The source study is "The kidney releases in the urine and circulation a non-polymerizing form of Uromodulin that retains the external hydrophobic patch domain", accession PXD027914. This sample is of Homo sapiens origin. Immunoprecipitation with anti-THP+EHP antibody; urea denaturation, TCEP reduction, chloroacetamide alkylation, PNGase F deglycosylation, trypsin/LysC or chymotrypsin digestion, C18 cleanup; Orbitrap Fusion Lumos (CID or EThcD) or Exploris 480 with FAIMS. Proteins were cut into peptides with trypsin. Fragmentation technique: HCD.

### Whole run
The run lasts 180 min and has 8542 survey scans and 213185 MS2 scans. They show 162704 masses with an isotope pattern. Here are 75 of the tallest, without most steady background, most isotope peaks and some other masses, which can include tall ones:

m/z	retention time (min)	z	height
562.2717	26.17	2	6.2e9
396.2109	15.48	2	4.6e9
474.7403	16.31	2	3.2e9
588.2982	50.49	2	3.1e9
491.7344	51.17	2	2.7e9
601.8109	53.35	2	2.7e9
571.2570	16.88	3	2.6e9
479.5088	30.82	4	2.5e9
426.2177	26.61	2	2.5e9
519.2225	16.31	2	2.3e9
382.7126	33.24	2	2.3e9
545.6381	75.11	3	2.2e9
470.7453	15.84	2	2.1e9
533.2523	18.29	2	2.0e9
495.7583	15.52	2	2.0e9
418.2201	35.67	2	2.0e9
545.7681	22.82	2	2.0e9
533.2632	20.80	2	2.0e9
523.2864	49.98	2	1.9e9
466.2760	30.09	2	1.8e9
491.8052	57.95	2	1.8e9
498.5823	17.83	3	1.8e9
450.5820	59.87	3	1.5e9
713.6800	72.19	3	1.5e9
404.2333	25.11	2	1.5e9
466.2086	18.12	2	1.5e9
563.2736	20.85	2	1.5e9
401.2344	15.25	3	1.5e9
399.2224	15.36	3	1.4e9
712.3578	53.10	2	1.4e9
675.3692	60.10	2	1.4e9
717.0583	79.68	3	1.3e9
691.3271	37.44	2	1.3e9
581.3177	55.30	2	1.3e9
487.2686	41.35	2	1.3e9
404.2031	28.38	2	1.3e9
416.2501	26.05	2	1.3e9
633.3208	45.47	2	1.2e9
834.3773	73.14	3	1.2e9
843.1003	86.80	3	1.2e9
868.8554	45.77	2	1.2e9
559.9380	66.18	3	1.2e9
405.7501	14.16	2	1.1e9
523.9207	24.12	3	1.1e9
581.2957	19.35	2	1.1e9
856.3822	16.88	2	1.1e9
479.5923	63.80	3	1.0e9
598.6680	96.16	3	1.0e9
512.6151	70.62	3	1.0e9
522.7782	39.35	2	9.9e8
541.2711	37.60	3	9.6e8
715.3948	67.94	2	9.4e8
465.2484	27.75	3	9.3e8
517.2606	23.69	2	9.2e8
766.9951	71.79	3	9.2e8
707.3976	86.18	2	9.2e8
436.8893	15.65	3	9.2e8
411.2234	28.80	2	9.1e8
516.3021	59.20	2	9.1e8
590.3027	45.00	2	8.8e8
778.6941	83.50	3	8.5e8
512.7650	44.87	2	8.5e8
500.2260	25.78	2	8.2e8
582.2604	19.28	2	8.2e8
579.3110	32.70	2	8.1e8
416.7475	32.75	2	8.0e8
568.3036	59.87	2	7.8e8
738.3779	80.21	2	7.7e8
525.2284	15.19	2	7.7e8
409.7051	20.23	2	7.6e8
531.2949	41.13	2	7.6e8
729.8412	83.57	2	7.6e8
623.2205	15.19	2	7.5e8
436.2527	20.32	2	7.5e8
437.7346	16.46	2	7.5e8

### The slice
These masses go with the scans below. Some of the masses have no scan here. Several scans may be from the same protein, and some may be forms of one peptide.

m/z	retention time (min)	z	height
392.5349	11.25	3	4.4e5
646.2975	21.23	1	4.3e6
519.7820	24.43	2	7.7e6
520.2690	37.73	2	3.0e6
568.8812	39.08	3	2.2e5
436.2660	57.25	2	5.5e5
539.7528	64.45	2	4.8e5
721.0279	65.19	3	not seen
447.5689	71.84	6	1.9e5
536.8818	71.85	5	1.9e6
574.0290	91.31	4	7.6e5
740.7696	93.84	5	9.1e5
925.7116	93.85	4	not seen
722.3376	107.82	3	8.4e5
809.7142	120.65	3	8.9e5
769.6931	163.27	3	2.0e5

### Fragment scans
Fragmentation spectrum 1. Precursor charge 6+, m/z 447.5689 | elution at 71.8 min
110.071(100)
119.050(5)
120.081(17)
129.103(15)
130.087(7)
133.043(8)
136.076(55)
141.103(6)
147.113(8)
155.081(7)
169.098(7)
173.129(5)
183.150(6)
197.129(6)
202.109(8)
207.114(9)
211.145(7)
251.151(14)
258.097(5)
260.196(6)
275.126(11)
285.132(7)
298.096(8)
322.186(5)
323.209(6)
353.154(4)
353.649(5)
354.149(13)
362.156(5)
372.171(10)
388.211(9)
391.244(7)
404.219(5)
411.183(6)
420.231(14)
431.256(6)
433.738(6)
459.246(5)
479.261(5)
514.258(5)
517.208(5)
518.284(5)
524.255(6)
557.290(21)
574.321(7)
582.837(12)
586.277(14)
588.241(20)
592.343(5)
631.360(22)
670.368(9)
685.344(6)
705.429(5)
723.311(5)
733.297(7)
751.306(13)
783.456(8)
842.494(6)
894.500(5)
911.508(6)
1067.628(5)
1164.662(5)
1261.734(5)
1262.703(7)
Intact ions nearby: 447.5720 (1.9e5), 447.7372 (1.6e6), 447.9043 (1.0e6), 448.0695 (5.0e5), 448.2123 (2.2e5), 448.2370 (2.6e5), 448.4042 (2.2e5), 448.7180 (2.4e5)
Matched peaks:
y1	147.11
y2	260.20
y3	420.23
y4	557.29
y5	670.37
y6	783.46
y7	911.51
y10	1164.66
y10²⁺	582.84
y11²⁺	631.36
y1-H2O	129.10
y1-NH3	130.09
y7-NH3	894.50
y10-NH3²⁺	574.32
a2	173.13
internal PA-CO	141.10
internal PG	155.08
internal PA	169.10
internal LH	251.15
internal HH	275.13
internal HC(+57.02)	298.10
internal ALH	322.19
internal SFH	372.17
internal LHH	388.21
internal LHC(+57.02)	411.18
internal ALHH	459.25
internal PPGVQ	479.26
internal HTDY	517.21
imm(H)	110.07
imm(F)	120.08
imm(C(cam))	133.04
imm(Y)	136.08
Proposed peptides:
- LSFHTDYPALHHPPGVQLLHC(+57.02)IK, 90%
From: Gamma-butyrobetaine dioxygenase (BBOX1, O75936)

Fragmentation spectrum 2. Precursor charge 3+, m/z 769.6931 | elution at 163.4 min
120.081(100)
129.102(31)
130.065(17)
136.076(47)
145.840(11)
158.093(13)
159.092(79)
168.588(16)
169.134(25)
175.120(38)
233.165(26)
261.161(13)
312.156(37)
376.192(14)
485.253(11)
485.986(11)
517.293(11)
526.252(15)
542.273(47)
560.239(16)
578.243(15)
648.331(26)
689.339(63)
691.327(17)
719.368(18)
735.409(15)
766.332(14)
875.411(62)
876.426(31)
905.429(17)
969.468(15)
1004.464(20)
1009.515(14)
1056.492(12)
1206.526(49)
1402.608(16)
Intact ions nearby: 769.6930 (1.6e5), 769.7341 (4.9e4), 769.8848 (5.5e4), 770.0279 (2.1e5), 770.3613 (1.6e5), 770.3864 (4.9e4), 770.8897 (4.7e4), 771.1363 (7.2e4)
Matched peaks:
y1	175.12
y3	485.25
y4	542.27
y5	689.34
y6	875.41
y7	1004.46
y9	1206.53
b2	261.16
b3	376.19
b5	578.24
b6	691.33
b8	905.43
y1-NH3	158.09
b5-H2O	560.24
a2	233.17
internal VDP	312.16
imm(F)	120.08
imm(Y)	136.08
imm(W)	159.09
Proposed peptides:
- FLN(+0.98)DSIVDPVDSEWFGFYR, 98%
From: Palmitoyl-protein thioesterase 1 (PPT1, P50897)

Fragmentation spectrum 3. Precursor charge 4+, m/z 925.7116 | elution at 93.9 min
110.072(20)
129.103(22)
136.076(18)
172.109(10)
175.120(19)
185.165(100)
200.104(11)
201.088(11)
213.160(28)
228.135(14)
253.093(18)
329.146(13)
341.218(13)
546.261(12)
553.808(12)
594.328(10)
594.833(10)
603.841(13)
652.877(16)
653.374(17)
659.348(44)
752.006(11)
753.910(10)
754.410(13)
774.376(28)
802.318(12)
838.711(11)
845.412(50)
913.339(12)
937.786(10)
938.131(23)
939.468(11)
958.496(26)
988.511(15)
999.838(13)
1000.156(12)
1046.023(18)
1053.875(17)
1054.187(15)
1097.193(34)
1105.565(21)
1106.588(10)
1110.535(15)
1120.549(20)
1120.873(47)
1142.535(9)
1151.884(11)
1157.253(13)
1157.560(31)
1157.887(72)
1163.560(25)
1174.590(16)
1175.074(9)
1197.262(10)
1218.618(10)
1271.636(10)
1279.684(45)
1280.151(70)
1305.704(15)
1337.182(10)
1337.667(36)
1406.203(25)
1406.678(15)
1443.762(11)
Matched peaks:
y1	175.12
y4	546.26
y5	659.35
y6	774.38
y7	845.41
y8	958.50
y9	1105.57
y16²⁺	988.51
y17²⁺	1046.02
y18²⁺	1110.54
y19²⁺	1174.59
y22²⁺	1337.18
y27³⁺	1120.55
b2	213.16
b3	341.22
b9	1142.54
a2	185.17
internal QAE	329.15
imm(H)	110.07
imm(Y)	136.08
Proposed peptides:
- LVQAEYWHDPIKEDVYRN(+0.98)HSIFLADINQER, 90%
From: Palmitoyl-protein thioesterase 1 (PPT1, P50897)

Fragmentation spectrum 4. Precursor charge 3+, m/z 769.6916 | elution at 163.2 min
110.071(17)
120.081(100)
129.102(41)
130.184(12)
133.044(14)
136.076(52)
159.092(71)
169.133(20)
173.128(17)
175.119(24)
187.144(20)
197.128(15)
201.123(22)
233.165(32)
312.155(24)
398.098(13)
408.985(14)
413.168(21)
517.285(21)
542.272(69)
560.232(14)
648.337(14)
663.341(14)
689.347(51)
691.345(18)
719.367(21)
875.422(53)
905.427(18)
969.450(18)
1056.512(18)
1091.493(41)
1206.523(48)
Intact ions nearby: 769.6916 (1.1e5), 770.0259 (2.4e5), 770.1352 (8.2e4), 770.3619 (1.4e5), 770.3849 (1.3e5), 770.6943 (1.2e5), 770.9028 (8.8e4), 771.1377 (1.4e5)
Same precursor as scan 2 and at about the same time. Recurring here: that scan's b8, y1, y4, y5, y6 and y9.
Matched peaks:
y1	175.12
y4	542.27
y5	689.35
y6	875.42
y8	1091.49
y9	1206.52
b8	905.43
b5-H2O	560.23
a2	233.17
internal PV-CO	169.13
internal SI-CO	173.13
internal PV	197.13
internal SI	201.12
internal VDP	312.16
imm(F)	120.08
imm(Y)	136.08
imm(W)	159.09
Proposed peptides:
- FLN(+0.98)DSIVDPVDSEWFGFYR, 90%
From: Palmitoyl-protein thioesterase 1 (PPT1, P50897)

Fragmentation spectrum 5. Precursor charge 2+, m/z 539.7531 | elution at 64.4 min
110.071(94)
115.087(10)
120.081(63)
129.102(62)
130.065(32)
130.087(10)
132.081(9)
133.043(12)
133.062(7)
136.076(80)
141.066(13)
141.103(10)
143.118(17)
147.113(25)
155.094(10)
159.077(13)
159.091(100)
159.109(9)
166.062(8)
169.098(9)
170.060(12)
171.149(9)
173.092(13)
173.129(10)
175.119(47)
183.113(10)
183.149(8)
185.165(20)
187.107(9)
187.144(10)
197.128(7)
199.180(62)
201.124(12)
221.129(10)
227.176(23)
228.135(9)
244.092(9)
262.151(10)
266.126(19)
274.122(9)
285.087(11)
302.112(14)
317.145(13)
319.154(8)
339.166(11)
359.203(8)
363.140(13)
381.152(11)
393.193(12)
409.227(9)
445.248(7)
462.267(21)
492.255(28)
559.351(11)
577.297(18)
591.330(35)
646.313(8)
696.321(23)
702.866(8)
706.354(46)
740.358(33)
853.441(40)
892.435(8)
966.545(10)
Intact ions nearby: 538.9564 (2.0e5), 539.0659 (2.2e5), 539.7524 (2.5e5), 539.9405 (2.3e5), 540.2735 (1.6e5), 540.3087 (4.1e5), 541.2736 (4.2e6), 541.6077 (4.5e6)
Matched peaks:
y1	175.12
y2	262.15
y3	393.19
y4	492.26
y5	591.33
y6	706.35
y7	892.44
a2	159.08
imm(W)	159.09
Proposed peptides:
- ADWDVVMSR, 99%
From: Gamma-butyrobetaine dioxygenase (BBOX1, O75936)

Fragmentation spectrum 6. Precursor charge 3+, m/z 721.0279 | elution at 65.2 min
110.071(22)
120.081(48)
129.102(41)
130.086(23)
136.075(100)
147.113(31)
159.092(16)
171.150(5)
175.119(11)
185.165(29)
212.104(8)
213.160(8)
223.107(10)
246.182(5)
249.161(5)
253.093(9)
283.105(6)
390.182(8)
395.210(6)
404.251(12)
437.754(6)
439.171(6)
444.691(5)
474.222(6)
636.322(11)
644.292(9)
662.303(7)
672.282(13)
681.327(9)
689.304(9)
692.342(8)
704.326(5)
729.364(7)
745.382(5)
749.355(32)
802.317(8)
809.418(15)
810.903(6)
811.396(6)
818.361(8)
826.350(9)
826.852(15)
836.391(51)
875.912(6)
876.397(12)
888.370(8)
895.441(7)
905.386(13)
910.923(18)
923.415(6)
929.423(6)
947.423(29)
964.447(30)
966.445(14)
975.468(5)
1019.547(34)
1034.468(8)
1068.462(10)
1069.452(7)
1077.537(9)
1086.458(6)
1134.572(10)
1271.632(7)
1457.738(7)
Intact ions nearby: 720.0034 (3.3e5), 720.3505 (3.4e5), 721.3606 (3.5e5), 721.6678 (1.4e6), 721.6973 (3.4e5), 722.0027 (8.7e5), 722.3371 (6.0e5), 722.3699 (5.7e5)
Matched peaks:
y1	175.12
y5	681.33
y6	809.42
y8	1019.55
y9	1134.57
y10	1271.63
y10²⁺	636.32
y11	1457.74
y11²⁺	729.36
y12²⁺	810.90
y14²⁺	910.92
b2	213.16
y15-NH3²⁺	966.45
a2	185.17
internal WHD	439.17
imm(H)	110.07
imm(Y)	136.08
imm(W)	159.09
Proposed peptides:
- LVQAEYWHDPIKEDVYR, 99%
From: Palmitoyl-protein thioesterase 1 (PPT1, P50897)
Likely also present: FGGQGNQFSYIQSGC(+57.02)QSGIK/3 at m/z 721.67, with y1 147.11, y4 404.25, b7 689.30, y6 692.34, y8 836.39, y9 964.45, y10 1077.54, b10 1086.46

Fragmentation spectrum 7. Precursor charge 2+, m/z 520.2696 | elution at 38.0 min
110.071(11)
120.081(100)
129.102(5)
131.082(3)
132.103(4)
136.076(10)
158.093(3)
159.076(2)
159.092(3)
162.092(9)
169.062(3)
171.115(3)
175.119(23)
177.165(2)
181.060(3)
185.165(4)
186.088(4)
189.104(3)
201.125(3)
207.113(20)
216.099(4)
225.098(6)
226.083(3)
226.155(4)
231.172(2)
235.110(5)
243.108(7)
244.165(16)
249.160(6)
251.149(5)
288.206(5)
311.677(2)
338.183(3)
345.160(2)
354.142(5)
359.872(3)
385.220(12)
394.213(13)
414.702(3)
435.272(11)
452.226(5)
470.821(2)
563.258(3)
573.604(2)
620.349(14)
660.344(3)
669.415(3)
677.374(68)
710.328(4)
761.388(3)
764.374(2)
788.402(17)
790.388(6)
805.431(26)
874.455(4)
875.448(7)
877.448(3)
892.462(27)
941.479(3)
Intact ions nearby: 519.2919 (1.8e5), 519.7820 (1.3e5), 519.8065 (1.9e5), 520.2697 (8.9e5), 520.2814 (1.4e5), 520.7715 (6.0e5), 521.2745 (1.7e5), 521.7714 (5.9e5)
Matched peaks:
y1	175.12
y2	288.21
y3	435.27
y5	620.35
y6	677.37
y7	805.43
y8	892.46
b2	235.11
y1-NH3	158.09
y6-NH3	660.34
y7-NH3	788.40
y8-H2O	874.46
y8-NH3	875.45
b3-H2O	345.16
a2	207.11
internal QG	186.09
internal SQ	216.10
internal QGG	243.11
imm(F)	120.08
Proposed peptides:
- FSQGGQFLR, 99%
From: Palmitoyl-protein thioesterase 1 (PPT1, P50897)

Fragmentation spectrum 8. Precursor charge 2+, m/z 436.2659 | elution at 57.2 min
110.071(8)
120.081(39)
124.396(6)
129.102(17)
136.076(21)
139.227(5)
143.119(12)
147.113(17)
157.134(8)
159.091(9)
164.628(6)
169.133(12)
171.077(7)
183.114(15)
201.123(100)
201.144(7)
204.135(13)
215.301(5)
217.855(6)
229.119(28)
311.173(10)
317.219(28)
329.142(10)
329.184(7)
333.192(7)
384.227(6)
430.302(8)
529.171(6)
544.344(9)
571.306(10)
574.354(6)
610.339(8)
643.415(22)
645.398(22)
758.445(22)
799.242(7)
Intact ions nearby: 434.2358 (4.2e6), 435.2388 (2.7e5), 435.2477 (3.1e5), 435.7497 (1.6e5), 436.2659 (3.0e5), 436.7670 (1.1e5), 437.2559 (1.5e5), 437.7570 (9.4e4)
Matched peaks:
y1	147.11
y3	317.22
y4	430.30
y5	544.34
y6	643.42
y7	758.45
b2	229.12
y1-H2O	129.10
a2	201.12
internal VNIG	384.23
Proposed peptides:
- LDVNIGIK, 98%
From: Gamma-butyrobetaine dioxygenase (BBOX1, O75936)

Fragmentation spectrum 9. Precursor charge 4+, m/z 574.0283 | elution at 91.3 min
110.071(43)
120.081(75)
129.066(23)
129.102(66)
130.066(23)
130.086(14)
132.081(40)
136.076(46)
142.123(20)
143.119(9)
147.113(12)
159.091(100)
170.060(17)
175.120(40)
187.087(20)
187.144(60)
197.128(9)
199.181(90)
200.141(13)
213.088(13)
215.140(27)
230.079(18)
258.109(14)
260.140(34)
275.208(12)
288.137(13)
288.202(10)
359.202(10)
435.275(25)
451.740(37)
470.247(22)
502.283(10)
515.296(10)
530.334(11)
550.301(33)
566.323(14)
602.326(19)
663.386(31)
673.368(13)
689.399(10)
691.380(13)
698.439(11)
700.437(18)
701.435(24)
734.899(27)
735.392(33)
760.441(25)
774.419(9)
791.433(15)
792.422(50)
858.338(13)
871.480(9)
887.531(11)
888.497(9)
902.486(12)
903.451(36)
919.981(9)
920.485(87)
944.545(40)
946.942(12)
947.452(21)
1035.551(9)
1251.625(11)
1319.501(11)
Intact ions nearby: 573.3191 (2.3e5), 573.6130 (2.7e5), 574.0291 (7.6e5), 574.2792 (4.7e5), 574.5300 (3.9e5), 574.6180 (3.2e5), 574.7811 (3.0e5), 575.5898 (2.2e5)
Matched peaks:
y1	147.11
y2	275.21
y5	689.40
y6	760.44
y7	888.50
y8	1035.55
y10	1251.63
y15²⁺	946.94
b2	215.14
y1-H2O	129.10
y1-NH3	130.09
y7-NH3	871.48
b2-H2O	197.13
a2	187.14
imm(H)	110.07
imm(F)	120.08
imm(Y)	136.08
imm(W)	159.09
Proposed peptides:
- ITWPDEHYSEFQADWLKK, 99%
From: Gamma-butyrobetaine dioxygenase (BBOX1, O75936)

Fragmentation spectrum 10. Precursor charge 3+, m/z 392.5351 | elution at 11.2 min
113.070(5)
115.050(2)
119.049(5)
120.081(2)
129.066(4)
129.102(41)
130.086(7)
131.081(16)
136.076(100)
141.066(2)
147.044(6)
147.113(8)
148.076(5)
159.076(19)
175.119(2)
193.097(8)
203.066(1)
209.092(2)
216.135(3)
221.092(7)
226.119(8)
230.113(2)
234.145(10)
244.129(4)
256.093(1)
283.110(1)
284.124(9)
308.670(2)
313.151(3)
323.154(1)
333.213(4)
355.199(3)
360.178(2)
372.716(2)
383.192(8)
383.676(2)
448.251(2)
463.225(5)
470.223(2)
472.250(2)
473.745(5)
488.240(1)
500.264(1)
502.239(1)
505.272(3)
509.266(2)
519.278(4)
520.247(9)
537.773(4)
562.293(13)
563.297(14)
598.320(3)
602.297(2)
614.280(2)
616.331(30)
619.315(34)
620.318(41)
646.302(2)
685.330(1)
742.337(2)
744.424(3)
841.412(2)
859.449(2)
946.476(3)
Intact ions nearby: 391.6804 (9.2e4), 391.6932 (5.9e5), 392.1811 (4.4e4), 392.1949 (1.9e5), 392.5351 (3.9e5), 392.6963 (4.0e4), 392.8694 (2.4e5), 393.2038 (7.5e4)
Matched peaks:
y1	147.11
y2	234.15
y3	333.21
y5	519.28
y6	616.33
y6²⁺	308.67
y7	744.42
y7²⁺	372.72
y8	859.45
y9	946.48
y9²⁺	473.75
y10²⁺	509.27
y11²⁺	537.77
b2	159.08
b3	230.11
y1-H2O	129.10
y1-NH3	130.09
y2-H2O	216.14
y6-H2O	598.32
y10-H2O²⁺	500.26
b2-H2O	141.07
a2	131.08
internal PGE	284.12
internal PGEV	383.19
internal PGEVS	470.22
Proposed peptides:
- TGASDKPGEVSK, 99%
From: Gamma-butyrobetaine dioxygenase (BBOX1, O75936)

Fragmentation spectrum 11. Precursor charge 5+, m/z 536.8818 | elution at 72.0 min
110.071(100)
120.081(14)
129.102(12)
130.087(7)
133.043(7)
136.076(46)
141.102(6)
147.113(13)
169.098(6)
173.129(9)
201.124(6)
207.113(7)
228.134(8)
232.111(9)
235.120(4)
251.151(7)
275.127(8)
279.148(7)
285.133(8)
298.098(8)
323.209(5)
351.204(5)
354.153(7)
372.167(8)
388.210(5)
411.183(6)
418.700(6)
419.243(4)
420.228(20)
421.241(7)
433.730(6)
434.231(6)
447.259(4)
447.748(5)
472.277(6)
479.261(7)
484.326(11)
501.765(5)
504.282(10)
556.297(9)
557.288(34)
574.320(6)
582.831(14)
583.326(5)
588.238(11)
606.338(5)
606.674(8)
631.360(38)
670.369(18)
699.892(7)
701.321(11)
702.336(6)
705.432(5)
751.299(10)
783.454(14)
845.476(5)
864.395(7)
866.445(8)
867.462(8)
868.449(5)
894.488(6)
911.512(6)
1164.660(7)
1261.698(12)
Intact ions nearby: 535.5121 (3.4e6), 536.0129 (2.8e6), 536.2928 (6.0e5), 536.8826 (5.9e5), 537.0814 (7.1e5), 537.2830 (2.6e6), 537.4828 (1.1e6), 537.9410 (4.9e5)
Same neutral mass as scan 1, in a different charge state and at about the same time. The peaks in common include scan 1's y3, y4, y5, y6, y7, y10, y10²⁺ and y11²⁺.
Matched peaks:
y1	147.11
y3	420.23
y4	557.29
y4²⁺	279.15
y5	670.37
y6	783.45
y7	911.51
y10	1164.66
y10²⁺	582.83
y11	1261.70
y11²⁺	631.36
y11³⁺	421.24
y12²⁺	699.89
y16³⁺	606.34
b2	201.12
b6	701.32
b7	864.40
y1-H2O	129.10
y1-NH3	130.09
y7-NH3	894.49
y7-NH3²⁺	447.75
y10-NH3²⁺	574.32
a2	173.13
internal PA-CO	141.10
internal PA	169.10
internal VQ	228.13
internal HP	235.12
internal LH	251.15
internal HH	275.13
internal FH	285.13
internal HC(+57.02)	298.10
internal PPGV	351.20
internal SFH	372.17
internal LHH	388.21
internal LHC(+57.02)	411.18
internal PALH	419.24
internal PPGVQ	479.26
internal PALHH	556.30
imm(H)	110.07
imm(F)	120.08
imm(C(cam))	133.04
imm(Y)	136.08
y16³⁺ M+1	606.67
Proposed peptides:
- LSFHTDYPALHHPPGVQLLHC(+57.02)IK, 99%
From: Gamma-butyrobetaine dioxygenase (BBOX1, O75936)

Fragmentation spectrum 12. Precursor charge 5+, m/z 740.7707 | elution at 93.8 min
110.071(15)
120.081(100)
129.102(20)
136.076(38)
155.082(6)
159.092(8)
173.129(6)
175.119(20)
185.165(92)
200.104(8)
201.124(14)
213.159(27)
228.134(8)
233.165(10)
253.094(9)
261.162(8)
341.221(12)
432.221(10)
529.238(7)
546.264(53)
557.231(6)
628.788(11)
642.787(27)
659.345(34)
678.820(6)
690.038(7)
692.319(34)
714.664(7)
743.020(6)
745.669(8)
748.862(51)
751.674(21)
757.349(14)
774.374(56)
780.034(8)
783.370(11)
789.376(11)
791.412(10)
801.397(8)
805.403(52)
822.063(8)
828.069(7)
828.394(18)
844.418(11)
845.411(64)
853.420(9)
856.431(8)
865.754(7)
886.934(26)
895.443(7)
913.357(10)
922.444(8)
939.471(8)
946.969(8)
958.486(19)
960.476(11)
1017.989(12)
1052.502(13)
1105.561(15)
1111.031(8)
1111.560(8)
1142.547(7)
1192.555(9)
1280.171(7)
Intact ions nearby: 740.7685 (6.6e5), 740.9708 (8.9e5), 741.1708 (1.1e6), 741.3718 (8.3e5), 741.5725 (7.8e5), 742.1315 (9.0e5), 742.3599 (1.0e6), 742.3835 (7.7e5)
Same neutral mass as scan 3, in a different charge state and at about the same time. Recurring here: that scan's b3, y1, y4, y5, y6, y7, y8 and y9.
Matched peaks:
y1	175.12
y3	432.22
y4	546.26
y5	659.35
y6	774.37
y7	845.41
y8	958.49
y9	1105.56
b2	213.16
b3	341.22
b13²⁺	805.40
b20³⁺	828.07
b21³⁺	865.75
y4-NH3	529.24
y6-NH3	757.35
y7-NH3	828.39
a2	185.17
internal SI-CO	173.13
internal QA	200.10
internal SI	201.12
internal VQ	228.13
internal IF-CO	233.17
internal HD	253.09
internal IF	261.16
imm(H)	110.07
imm(F)	120.08
imm(Y)	136.08
imm(W)	159.09
Proposed peptides:
- LVQAEYWHDPIKEDVYRN(+0.98)HSIFLADINQER, 55%
- LVQAEYWHDPIKEDVYRNHSIFLADINQER picked at isotope +1, 15%
The extra dalton could be deamidation or an isotope peak.
From: Palmitoyl-protein thioesterase 1 (PPT1, P50897), if the peptide is right

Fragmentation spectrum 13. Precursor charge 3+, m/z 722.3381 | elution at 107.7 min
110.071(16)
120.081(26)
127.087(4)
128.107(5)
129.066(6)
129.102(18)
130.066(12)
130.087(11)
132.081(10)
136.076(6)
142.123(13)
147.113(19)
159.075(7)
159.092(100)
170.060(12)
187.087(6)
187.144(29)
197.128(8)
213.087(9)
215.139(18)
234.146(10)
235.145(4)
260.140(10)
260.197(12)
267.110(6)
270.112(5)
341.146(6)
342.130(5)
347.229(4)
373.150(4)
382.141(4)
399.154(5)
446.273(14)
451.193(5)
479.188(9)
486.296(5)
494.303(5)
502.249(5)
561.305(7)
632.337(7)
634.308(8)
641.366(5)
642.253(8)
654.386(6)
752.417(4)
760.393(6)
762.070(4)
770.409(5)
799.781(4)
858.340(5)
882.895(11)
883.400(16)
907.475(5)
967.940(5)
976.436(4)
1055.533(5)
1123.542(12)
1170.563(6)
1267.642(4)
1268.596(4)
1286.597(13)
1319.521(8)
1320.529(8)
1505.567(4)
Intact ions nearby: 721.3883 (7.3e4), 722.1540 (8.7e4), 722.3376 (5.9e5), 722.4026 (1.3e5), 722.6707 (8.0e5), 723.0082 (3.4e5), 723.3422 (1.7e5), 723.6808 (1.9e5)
Relative to scan 9, the neutral mass is about 128.09 Da lighter. Recurring here: scan 9's b2 and y1. Shifted by that mass: scan 9's y5 to 561.31 (y4 here), y6 to 632.34 (y5 here), y7 to 760.39 (y6 here), y8 to 907.48 (y7 here), y10 to 1123.54 (y9 here).
Matched peaks:
y1	147.11
y2	260.20
y3	446.27
y4	561.31
y5	632.34
y6	760.39
y7	907.48
y9	1123.54
y10	1286.60
y14²⁺	882.90
b2	215.14
y1-H2O	129.10
y1-NH3	130.09
y10-H2O	1268.60
b2-H2O	197.13
a2	187.14
internal PD	213.09
internal EH	267.11
internal PDE	342.13
internal ADW	373.15
internal PDEH	479.19
internal PDEHY	642.25
imm(H)	110.07
imm(F)	120.08
imm(Y)	136.08
imm(W)	159.09
y14²⁺ M+1	883.40
Proposed peptides:
- ITWPDEHYSEFQADWLK, 99%
From: Gamma-butyrobetaine dioxygenase (BBOX1, O75936)

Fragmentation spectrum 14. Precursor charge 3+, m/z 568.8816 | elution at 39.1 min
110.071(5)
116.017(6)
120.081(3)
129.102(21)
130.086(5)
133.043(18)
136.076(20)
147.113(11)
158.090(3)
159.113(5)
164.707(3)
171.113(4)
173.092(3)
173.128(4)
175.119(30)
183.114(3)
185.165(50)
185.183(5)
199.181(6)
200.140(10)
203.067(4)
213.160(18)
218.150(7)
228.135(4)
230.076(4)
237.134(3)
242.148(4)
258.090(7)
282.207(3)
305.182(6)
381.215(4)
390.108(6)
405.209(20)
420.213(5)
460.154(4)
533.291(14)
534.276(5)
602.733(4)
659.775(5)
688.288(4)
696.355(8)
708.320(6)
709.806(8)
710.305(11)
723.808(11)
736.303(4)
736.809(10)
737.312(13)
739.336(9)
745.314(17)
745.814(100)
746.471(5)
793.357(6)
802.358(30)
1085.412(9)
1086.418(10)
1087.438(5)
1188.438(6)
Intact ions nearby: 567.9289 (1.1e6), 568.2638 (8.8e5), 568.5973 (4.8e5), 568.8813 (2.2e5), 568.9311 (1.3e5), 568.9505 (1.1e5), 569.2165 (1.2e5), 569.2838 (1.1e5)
Matched peaks:
y1	147.11
y2	218.15
y3	305.18
y4	420.21
y5	533.29
y6	696.36
b2	230.08
b3	390.11
y1-H2O	129.10
y1-NH3	130.09
y2-H2O	200.14
imm(C(cam))	133.04
imm(Y)	136.08
Proposed peptides:
- DNC(+57.02)PC(+57.02)SDC(+57.02)YLDSAK, 90%
From: Gamma-butyrobetaine dioxygenase (BBOX1, O75936)

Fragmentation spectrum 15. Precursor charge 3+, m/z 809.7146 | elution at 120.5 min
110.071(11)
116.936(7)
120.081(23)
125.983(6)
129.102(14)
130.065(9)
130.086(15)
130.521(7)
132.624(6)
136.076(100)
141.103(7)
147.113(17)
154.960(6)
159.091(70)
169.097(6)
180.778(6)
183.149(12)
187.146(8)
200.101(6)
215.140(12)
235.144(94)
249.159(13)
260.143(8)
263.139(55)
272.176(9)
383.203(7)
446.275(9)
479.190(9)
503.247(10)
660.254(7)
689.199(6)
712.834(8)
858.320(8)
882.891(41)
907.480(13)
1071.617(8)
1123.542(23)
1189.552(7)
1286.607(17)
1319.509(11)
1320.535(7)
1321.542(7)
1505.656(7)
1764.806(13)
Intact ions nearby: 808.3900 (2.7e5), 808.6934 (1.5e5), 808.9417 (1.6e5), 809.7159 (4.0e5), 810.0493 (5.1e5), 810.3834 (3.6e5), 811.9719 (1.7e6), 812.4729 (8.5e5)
Relative to scan 13, the neutral mass is about 262.13 Da heavier. Recurring here: scan 13's y1, y3, y7, y9, y10 and y14²⁺.
Matched peaks:
y1	147.11
y3	446.28
y7	907.48
y9	1123.54
y10	1286.61
y14	1764.81
y14²⁺	882.89
b2	263.14
y1-H2O	129.10
y1-NH3	130.09
a2	235.14
internal IT-CO	187.15
internal IT	215.14
internal PDEH	479.19
imm(H)	110.07
imm(F)	120.08
imm(Y)	136.08
imm(W)	159.09
Proposed peptides:
- VYITWPDEHYSEFQADWLK, 90%
From: Gamma-butyrobetaine dioxygenase (BBOX1, O75936)

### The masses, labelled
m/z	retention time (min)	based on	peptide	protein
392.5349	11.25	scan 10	TGASDKPGEVSK	BBOX1
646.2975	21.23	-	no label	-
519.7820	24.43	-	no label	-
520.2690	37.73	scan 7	FSQGGQFLR	PPT1
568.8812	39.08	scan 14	DNC(+57.02)PC(+57.02)SDC(+57.02)YLDSAK	BBOX1
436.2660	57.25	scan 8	LDVNIGIK	BBOX1
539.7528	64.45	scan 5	ADWDVVMSR	BBOX1
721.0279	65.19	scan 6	LVQAEYWHDPIKEDVYR	PPT1
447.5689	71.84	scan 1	LSFHTDYPALHHPPGVQLLHC(+57.02)IK	BBOX1
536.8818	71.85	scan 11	LSFHTDYPALHHPPGVQLLHC(+57.02)IK	BBOX1
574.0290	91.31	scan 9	ITWPDEHYSEFQADWLKK	BBOX1
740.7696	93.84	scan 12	LVQAEYWHDPIKEDVYRN(+0.98)HSIFLADINQER (uncertain)	PPT1, if the peptide is right
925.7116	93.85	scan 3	LVQAEYWHDPIKEDVYRN(+0.98)HSIFLADINQER	PPT1
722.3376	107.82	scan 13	ITWPDEHYSEFQADWLK	BBOX1
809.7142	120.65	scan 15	VYITWPDEHYSEFQADWLK	BBOX1
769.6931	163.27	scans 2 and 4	FLN(+0.98)DSIVDPVDSEWFGFYR	PPT1

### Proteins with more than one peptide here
- Scans 1, 5, 8, 9, 10, 11, 13, 14 and 15: 8 peptides of Gamma-butyrobetaine dioxygenase (BBOX1, O75936). These scans cover residues 36-49, 58-65, 74-93, 153-164, 199-221 and 367-375 of its 387 residues.
- Scans 2, 3, 4, 6 and 7: 4 peptides of Palmitoyl-protein thioesterase 1 (PPT1, P50897). These scans cover residues 114-122, 180-209 and 230-248 of its 306 residues. Scan 12 may belong here too.